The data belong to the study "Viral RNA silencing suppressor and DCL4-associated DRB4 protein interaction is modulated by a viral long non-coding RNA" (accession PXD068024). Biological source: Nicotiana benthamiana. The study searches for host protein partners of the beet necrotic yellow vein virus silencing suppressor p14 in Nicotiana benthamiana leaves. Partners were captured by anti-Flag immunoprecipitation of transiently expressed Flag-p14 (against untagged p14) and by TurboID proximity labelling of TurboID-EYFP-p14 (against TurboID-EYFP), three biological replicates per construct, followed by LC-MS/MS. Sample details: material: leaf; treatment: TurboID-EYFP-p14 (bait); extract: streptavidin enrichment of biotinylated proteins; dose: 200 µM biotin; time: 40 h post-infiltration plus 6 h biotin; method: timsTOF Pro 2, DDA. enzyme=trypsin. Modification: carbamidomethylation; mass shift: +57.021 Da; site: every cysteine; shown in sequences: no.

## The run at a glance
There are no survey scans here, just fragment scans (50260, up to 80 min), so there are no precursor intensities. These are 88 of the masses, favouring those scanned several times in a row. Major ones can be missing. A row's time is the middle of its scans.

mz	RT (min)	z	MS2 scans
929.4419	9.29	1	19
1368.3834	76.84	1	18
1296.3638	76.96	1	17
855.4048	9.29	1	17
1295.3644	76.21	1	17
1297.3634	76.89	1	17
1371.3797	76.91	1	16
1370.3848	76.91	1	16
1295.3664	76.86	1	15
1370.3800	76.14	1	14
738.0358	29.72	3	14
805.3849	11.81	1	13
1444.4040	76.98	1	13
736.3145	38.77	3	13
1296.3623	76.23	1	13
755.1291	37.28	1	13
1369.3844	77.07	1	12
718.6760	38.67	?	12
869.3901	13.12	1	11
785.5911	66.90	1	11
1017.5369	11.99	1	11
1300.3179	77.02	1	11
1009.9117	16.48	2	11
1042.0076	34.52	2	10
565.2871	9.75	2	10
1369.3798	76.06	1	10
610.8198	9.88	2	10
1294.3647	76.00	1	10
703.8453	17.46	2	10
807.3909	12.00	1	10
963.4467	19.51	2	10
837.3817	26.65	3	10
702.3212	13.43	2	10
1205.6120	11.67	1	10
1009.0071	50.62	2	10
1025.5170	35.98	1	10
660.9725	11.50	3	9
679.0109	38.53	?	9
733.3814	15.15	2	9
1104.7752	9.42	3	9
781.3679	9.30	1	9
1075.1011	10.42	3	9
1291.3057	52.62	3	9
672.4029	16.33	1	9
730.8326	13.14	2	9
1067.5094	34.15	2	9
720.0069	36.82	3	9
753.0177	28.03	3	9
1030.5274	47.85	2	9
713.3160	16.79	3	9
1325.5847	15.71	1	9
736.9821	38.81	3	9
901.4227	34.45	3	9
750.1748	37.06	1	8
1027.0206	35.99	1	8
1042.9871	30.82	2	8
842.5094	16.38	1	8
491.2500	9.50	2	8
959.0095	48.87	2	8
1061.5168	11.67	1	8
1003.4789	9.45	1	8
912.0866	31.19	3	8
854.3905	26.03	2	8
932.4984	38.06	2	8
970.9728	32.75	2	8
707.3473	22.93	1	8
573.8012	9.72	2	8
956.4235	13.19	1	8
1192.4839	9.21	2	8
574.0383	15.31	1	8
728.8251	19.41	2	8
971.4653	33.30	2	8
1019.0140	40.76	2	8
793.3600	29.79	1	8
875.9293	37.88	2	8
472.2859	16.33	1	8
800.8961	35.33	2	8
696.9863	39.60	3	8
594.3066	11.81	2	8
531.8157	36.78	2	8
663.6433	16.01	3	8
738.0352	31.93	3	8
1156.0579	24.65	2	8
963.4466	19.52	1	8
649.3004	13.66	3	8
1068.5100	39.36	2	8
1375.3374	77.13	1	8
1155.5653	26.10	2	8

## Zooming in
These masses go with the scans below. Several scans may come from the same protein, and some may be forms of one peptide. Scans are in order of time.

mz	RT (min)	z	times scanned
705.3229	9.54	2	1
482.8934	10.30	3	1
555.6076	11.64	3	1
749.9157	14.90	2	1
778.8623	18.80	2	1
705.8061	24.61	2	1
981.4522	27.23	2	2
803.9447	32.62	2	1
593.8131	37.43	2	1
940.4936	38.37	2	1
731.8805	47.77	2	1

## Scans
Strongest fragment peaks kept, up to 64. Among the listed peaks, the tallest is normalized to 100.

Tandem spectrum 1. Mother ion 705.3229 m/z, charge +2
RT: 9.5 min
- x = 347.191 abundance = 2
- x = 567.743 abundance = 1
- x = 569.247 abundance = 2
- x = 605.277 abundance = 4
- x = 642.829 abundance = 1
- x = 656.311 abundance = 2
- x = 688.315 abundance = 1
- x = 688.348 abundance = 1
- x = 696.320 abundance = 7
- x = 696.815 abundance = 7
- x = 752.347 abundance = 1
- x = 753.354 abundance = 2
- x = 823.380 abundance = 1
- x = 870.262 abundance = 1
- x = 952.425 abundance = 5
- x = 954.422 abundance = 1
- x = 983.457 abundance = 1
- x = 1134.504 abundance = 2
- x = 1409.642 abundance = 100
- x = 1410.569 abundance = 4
Marked peaks: {"347.191": "y3", "567.743": "b10++", "569.247": "b5-H2O", "605.277": "y5", "696.320": "parent-H2O++", "696.815": "parent-NH3++", "752.347": "y6", "823.380": "y7", "952.425": "y8", "1134.504": "b10", "1409.642": "parent"}
Top candidate: EAEKEAFEEAEK (confident)
From: Calreticulin (LOC104234366, A0A1U7XIC5, Nicotiana sylvestris)

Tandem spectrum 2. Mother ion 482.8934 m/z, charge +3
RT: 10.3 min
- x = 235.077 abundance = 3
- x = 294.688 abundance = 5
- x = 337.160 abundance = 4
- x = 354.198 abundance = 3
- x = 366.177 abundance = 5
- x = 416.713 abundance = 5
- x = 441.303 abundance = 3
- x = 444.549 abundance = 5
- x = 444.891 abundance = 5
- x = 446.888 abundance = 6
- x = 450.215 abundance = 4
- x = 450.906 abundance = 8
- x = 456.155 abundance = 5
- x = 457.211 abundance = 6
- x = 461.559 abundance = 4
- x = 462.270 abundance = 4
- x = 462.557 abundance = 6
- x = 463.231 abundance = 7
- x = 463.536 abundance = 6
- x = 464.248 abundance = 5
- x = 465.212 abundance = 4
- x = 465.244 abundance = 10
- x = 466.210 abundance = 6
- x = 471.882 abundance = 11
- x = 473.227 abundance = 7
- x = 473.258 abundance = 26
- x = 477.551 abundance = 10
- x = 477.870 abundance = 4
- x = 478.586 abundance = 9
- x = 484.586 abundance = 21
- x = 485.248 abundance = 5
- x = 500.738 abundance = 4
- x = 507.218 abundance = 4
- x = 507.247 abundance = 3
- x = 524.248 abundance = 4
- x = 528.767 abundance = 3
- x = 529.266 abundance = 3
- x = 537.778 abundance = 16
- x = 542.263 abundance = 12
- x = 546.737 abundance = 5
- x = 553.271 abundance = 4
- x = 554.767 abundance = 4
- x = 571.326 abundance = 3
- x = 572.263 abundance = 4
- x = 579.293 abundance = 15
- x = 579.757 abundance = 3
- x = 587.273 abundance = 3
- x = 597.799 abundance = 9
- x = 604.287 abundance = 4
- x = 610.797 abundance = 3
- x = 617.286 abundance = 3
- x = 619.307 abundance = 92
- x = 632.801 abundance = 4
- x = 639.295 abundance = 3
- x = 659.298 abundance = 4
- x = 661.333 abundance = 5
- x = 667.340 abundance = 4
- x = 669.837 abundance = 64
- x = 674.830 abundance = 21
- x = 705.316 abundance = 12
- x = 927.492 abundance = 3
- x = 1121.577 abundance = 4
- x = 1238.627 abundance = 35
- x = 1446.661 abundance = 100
Marked peaks: {"366.177": "b3", "444.549": "y10+++", "465.244": "b4", "524.248": "y4-H2O", "542.263": "y4", "579.293": "b5", "597.799": "y9++", "705.316": "y5", "1446.661": "parent"}
Top candidate: DHLVNYYEHEK (probable)
From: Probable N-acetyl-gamma-glutamyl-phosphate reductase, chloroplastic (LOC104234135, A0A1U7X1B3, Nicotiana sylvestris)

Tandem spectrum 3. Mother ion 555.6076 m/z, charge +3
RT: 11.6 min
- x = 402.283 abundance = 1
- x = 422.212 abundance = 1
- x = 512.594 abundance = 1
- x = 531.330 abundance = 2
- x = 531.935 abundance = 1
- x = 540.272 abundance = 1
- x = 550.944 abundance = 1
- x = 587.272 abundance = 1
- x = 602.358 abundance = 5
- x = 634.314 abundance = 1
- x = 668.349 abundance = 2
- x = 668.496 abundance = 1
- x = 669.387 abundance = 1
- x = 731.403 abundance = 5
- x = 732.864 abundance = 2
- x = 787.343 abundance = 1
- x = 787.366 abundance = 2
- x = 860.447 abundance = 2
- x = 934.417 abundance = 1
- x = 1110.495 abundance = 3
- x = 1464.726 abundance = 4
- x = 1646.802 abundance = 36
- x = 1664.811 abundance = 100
Marked peaks: {"402.283": "y3", "422.212": "y7-NH3++", "512.594": "y13+++", "531.330": "y4", "587.272": "b5", "602.358": "y5", "668.349": "y11++", "731.403": "y6", "732.864": "y12++", "787.366": "b7-H2O", "860.447": "y7", "934.417": "b8", "1464.726": "y12", "1664.811": "parent"}
Top candidate: EAEKEAFEEAEKVR (confident)
From: Calreticulin (LOC104234366, A0A1U7XIC5, Nicotiana sylvestris)

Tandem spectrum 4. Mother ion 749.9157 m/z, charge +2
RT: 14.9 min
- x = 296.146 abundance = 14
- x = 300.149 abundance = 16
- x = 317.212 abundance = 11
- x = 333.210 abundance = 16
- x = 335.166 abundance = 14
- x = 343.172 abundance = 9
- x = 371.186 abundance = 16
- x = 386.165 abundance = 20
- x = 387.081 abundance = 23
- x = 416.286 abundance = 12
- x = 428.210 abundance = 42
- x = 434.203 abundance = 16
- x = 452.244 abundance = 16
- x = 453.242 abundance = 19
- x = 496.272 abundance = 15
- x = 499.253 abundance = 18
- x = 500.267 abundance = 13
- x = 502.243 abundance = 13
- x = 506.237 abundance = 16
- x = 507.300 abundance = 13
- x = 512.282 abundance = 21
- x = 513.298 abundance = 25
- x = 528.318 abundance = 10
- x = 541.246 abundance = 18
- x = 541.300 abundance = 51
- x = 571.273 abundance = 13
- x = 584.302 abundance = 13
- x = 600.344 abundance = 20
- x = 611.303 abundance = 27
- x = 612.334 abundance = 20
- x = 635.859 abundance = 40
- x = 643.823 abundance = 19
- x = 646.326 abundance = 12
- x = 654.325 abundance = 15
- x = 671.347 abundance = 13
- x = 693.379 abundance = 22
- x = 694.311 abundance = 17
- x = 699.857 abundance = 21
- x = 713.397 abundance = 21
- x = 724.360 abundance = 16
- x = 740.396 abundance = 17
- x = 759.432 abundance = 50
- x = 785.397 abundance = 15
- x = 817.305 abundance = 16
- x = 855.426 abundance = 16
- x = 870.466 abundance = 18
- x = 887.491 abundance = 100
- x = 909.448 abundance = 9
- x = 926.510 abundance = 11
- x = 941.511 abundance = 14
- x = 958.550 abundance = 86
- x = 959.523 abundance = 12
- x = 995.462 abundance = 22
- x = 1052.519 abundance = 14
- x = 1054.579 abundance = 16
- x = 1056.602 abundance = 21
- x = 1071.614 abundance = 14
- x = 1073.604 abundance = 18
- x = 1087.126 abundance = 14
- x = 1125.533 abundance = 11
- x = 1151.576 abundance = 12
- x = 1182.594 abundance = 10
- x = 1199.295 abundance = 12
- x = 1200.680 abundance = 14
Marked peaks: {"317.212": "y3", "416.286": "y4", "428.210": "b4", "541.300": "b5", "600.344": "y11++", "612.334": "b6", "635.859": "y12++", "693.379": "y13++", "740.396": "b7", "759.432": "y7", "870.466": "y8-NH3", "887.491": "y8", "941.511": "y9-NH3", "958.550": "y9", "1054.579": "y10-NH3", "1071.614": "y10", "1182.594": "b11"}
Top candidate: IDAQLAQSQQVVAK (confident)
From: Homeobox protein knotted-1-like 3 isoform X1 (LOC104232958, A0A1U7X4C6, Nicotiana sylvestris)

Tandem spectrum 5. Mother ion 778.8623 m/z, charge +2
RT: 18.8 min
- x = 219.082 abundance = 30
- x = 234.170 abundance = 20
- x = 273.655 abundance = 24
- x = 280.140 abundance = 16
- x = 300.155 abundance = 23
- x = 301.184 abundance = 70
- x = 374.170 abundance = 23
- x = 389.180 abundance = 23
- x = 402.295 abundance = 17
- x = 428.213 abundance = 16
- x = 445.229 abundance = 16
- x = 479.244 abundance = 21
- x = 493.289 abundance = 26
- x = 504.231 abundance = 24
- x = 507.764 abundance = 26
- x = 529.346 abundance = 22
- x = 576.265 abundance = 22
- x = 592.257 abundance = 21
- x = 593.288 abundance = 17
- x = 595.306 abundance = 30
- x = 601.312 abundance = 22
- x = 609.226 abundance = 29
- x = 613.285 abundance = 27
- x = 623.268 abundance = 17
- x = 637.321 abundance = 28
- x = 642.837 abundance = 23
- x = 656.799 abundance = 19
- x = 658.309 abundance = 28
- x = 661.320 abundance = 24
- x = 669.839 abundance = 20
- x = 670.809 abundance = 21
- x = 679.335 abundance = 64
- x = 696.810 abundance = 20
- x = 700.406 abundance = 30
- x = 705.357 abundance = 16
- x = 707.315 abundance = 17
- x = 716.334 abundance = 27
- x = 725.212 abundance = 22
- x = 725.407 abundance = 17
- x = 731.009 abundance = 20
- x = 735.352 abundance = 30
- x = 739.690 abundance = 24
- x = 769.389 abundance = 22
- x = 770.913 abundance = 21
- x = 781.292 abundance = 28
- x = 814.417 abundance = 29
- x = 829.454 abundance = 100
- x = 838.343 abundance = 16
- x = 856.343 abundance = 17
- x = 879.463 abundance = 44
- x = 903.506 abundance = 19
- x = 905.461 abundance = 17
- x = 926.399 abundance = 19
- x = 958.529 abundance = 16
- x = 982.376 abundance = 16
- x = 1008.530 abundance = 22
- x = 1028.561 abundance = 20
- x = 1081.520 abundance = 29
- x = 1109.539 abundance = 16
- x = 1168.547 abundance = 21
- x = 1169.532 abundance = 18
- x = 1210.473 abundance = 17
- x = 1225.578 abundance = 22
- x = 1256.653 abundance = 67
Marked peaks: {"219.082": "b2", "301.184": "y3", "389.180": "b4", "576.265": "y11-NH3++", "613.285": "y12++", "661.320": "y6-H2O", "669.839": "y13++", "679.335": "y6", "735.352": "y14++", "879.463": "y8", "1081.520": "y10", "1168.547": "y11", "1225.578": "y12"}
Top candidate: SMIGSDSSITNYPGK (confident)
From: Phosphoglycerate mutase-like protein 1 (LOC107818500, A0AC58UFW9, Nicotiana tabacum)

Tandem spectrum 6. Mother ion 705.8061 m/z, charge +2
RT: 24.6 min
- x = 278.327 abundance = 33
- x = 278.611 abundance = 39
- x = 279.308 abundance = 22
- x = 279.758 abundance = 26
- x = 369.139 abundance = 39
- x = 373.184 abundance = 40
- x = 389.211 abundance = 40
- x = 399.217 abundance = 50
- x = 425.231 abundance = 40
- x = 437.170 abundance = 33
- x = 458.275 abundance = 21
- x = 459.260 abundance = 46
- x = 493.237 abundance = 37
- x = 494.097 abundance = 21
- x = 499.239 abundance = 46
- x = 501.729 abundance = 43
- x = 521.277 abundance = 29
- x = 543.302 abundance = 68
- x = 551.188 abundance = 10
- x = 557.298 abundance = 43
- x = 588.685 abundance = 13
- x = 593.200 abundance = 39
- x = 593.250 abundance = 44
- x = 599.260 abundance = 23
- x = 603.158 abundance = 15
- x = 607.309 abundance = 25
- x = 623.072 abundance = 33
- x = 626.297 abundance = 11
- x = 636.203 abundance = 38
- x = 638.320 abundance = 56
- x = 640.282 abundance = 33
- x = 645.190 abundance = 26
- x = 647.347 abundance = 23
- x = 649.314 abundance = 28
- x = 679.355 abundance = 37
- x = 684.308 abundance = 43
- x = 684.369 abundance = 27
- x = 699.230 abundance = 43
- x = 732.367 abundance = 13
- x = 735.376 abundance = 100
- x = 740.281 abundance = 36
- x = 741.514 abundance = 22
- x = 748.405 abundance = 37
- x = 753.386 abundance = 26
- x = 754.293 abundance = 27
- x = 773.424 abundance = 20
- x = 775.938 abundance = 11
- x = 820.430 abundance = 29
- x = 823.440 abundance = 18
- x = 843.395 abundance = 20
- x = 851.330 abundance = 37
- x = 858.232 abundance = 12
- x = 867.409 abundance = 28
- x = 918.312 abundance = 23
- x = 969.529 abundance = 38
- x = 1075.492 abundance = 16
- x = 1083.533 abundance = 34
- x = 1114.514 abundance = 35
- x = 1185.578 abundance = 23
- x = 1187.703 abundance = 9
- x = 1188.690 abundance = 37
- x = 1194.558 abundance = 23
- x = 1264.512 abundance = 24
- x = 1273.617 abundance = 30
Marked peaks: no assignments
Top candidate: no reliable match

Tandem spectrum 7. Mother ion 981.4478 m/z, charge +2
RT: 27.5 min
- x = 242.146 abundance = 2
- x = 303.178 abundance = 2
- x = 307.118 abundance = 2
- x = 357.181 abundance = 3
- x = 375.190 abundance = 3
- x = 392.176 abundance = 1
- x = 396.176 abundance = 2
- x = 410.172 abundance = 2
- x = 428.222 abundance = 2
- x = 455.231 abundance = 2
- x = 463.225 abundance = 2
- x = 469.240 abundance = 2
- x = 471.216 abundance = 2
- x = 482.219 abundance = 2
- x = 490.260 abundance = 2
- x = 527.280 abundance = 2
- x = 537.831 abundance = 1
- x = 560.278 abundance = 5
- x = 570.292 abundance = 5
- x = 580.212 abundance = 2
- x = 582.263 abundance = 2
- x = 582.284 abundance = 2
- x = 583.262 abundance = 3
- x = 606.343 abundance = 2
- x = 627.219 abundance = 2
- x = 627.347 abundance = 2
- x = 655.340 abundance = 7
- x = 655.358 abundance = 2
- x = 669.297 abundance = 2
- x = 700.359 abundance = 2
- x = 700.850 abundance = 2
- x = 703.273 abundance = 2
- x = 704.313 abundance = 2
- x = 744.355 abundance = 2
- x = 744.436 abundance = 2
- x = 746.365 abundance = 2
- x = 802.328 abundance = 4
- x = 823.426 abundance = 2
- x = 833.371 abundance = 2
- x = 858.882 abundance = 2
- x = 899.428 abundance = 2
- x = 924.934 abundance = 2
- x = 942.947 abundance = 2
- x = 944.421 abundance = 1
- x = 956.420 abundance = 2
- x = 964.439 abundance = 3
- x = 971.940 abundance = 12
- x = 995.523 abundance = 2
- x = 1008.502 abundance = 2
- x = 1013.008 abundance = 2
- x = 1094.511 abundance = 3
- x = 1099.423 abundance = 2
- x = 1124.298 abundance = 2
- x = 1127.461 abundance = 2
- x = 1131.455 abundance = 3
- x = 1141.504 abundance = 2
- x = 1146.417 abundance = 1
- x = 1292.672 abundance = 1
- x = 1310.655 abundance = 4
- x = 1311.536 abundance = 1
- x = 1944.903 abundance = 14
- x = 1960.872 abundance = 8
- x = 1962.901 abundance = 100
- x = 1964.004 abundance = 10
Marked peaks: no assignments
Top candidate: no reliable match

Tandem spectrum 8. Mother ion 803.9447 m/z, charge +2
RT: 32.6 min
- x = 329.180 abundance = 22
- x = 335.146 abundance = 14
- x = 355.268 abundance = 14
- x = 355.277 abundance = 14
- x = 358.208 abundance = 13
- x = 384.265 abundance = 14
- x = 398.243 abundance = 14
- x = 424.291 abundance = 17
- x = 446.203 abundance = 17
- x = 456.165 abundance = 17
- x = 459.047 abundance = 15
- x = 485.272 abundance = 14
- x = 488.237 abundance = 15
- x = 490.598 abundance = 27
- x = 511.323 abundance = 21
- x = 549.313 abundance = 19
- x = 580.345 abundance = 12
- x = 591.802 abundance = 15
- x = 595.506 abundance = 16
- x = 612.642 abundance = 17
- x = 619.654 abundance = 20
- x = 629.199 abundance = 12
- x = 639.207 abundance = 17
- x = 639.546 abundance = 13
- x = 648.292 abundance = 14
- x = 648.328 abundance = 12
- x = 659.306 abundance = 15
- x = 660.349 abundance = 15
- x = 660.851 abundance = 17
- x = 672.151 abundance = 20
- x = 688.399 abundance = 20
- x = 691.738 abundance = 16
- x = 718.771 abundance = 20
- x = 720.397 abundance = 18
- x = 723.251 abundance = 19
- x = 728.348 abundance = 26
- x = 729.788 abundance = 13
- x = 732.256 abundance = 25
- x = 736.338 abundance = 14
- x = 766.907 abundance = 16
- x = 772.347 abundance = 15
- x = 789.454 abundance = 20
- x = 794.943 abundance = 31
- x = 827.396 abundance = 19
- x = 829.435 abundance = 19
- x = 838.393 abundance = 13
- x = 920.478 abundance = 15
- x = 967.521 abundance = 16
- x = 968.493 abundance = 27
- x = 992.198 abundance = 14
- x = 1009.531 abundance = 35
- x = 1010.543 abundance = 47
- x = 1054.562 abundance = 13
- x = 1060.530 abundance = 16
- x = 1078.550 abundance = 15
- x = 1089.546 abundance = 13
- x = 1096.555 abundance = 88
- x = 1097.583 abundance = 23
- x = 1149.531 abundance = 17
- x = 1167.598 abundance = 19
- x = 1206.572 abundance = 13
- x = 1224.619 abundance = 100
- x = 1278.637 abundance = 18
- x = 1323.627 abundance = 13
Marked peaks: {"329.180": "int(LGAS)", "511.323": "b6", "580.345": "b7-H2O", "660.349": "y13-H2O++", "660.851": "y13-H2O++ isotope", "688.399": "y6", "794.943": "parent-H2O++", "1009.531": "y9", "1078.550": "y10-H2O", "1096.555": "y10", "1167.598": "y11", "1224.619": "y12"}
Top candidate: IGVLGASGYTGTEIIR (probable)
From: Probable N-acetyl-gamma-glutamyl-phosphate reductase, chloroplastic (LOC104234135, A0A1U7X1B3, Nicotiana sylvestris)

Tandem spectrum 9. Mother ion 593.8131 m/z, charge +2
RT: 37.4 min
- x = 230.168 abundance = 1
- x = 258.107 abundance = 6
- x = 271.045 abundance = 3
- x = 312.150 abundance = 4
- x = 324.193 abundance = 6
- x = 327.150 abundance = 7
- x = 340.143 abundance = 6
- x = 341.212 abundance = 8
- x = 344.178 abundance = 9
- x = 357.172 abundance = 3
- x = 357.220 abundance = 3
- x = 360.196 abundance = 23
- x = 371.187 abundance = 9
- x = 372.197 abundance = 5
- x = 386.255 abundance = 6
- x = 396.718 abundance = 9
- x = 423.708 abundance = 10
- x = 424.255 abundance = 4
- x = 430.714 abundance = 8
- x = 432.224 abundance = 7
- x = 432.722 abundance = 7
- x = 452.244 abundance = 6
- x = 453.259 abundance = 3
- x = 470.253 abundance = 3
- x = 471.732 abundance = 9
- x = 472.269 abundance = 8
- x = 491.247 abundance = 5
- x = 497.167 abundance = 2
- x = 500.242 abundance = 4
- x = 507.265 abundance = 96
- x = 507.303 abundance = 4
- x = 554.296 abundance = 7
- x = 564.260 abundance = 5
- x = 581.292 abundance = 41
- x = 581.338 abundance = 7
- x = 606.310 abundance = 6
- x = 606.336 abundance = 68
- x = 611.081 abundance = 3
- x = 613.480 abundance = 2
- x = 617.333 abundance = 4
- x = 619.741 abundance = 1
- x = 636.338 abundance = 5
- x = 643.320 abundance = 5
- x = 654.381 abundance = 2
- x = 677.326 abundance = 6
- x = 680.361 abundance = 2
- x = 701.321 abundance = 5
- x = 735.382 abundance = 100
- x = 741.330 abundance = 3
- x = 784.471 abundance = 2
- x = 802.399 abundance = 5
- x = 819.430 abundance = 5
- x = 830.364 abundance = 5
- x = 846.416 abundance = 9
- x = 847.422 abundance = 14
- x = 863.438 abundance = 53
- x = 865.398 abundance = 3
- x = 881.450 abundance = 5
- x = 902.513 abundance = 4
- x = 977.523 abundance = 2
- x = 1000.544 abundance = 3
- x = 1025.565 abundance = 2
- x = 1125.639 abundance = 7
Marked peaks: {"258.107": "int(QE)", "324.193": "b3", "360.196": "y3", "423.708": "y7-NH3++", "424.255": "a4", "432.224": "y7++", "432.722": "y7++ isotope", "452.244": "b4", "507.265": "y4", "564.260": "b5-NH3", "581.292": "b5", "606.336": "y5", "680.361": "b6", "735.382": "y6", "846.416": "y7-NH3", "863.438": "y7", "881.450": "b8-NH3"}
Top candidate: (pyro)-QVIQEVFANR (confident)
From: Calreticulin (LOC104234366, A0A1U7XIC5, Nicotiana sylvestris)

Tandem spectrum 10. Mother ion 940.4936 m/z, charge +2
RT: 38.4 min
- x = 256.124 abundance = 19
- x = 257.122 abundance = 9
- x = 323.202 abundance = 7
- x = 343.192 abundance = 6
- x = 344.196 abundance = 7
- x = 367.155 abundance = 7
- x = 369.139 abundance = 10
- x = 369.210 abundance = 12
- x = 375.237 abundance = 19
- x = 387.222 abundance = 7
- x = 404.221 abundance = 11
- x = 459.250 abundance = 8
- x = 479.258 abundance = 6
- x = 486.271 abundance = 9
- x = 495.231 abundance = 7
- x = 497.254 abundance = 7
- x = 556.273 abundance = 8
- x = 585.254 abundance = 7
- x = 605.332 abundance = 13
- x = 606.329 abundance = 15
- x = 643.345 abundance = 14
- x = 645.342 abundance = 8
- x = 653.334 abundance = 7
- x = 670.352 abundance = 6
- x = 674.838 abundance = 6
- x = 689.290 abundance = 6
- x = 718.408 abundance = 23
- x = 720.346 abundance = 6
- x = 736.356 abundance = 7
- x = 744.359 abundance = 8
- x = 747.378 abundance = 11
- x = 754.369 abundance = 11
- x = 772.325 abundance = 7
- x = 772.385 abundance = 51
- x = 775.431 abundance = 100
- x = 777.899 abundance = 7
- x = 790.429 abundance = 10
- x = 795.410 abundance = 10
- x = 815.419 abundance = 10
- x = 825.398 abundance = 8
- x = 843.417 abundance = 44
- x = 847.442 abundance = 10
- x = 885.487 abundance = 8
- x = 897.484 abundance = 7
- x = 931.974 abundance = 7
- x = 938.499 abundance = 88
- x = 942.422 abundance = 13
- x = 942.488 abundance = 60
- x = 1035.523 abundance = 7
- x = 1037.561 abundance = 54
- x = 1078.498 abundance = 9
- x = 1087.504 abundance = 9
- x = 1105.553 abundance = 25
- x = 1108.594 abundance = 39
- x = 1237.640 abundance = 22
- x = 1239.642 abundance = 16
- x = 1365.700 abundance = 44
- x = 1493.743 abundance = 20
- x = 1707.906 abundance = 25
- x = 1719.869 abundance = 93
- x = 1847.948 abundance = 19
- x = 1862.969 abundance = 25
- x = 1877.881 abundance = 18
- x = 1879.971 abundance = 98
Marked peaks: {"257.122": "int(QQ)", "375.237": "y3", "486.271": "y4-H2O", "497.254": "b5-H2O", "605.332": "y5", "674.838": "y12-NH3++", "718.408": "y6", "747.378": "y13++", "754.369": "b7-H2O", "775.431": "y7", "795.410": "y14-NH3++", "825.398": "b8-H2O", "843.417": "b8", "931.974": "parent-NH3++", "938.499": "y8", "942.488": "b9", "1037.561": "y9", "1087.504": "b10-H2O", "1105.553": "b10", "1108.594": "y10", "1237.640": "y11", "1365.700": "y12", "1493.743": "y13"}
Top candidate: AMALQQEAVYGLTEISR (probable)
From: a variant or close relative of Probable N-acetyl-gamma-glutamyl-phosphate reductase, chloroplastic (LOC104234135, A0A1U7X1B3, Nicotiana sylvestris)

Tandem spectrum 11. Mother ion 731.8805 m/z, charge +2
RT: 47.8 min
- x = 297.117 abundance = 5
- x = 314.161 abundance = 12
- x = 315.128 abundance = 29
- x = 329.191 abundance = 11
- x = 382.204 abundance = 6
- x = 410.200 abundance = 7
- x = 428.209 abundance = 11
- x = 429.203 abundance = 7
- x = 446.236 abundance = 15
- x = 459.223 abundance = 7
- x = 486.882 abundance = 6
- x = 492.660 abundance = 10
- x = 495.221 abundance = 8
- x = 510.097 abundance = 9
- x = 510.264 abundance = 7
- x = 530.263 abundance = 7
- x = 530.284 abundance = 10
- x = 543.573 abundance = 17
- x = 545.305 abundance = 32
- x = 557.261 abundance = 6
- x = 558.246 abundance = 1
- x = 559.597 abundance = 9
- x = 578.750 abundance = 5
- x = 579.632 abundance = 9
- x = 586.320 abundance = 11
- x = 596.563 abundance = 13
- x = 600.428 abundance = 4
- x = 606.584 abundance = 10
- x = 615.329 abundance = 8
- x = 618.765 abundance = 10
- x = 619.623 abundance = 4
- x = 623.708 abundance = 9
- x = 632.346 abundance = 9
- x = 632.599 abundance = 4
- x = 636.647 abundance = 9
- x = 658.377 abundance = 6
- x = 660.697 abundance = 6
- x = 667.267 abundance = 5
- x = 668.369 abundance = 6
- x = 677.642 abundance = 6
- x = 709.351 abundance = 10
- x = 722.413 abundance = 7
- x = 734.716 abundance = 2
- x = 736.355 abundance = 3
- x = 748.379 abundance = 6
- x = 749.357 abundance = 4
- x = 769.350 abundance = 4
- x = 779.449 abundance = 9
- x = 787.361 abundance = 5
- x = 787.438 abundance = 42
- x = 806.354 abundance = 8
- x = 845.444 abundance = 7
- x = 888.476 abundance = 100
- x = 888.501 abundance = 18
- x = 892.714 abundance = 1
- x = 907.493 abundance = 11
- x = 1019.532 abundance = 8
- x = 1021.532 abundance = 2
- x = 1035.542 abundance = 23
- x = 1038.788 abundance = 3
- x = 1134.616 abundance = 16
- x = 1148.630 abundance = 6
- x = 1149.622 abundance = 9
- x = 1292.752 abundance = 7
Marked peaks: {"297.117": "b3-H2O", "315.128": "b3", "410.200": "b4-H2O", "428.209": "b4", "446.236": "int(ANLF)", "545.305": "y5", "557.261": "b5-H2O", "558.246": "b5-NH3", "658.377": "y6", "787.361": "b7-H2O", "787.438": "y7", "888.476": "y8", "1035.542": "y9", "1148.630": "y10"}
Top candidate: EANLFTEIAEGIR (confident)
From: Probable N-acetyl-gamma-glutamyl-phosphate reductase, chloroplastic (LOC104234135, A0A1U7X1B3, Nicotiana sylvestris)

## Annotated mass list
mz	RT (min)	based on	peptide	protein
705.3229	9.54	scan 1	EAEKEAFEEAEK	Calreticulin (A0A1U7XIC5)
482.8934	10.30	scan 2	DHLVNYYEHEK	Probable N-acetyl-gamma-glutamyl-phosphate reductase, chloroplastic (A0A1U7X1B3)
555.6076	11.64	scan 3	EAEKEAFEEAEKVR	Calreticulin (A0A1U7XIC5)
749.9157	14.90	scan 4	IDAQLAQSQQVVAK	Homeobox protein knotted-1-like 3 isoform X1 (A0A1U7X4C6)
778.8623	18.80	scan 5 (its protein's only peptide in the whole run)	SMIGSDSSITNYPGK	Phosphoglycerate mutase-like protein 1 (A0AC58UFW9) (rests on one peptide)
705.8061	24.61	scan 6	not assigned	-
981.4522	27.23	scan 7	not assigned	-
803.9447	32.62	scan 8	IGVLGASGYTGTEIIR	Probable N-acetyl-gamma-glutamyl-phosphate reductase, chloroplastic (A0A1U7X1B3)
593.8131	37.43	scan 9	(pyro)-QVIQEVFANR	Calreticulin (A0A1U7XIC5)
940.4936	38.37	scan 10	AMALQQEAVYGLTEISR	a variant or close relative of Probable N-acetyl-gamma-glutamyl-phosphate reductase, chloroplastic (A0A1U7X1B3)
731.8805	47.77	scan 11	EANLFTEIAEGIR	Probable N-acetyl-gamma-glutamyl-phosphate reductase, chloroplastic (A0A1U7X1B3)

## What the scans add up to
- Scans 1, 3 and 9: 3 peptides of Calreticulin (LOC104234366, A0A1U7XIC5, Nicotiana sylvestris). These scans cover residues 356-379 of its 426 residues.
- Scans 2, 8, 10 and 11: 4 peptides of Probable N-acetyl-gamma-glutamyl-phosphate reductase, chloroplastic (LOC104234135, A0A1U7X1B3, Nicotiana sylvestris) or of its close relatives.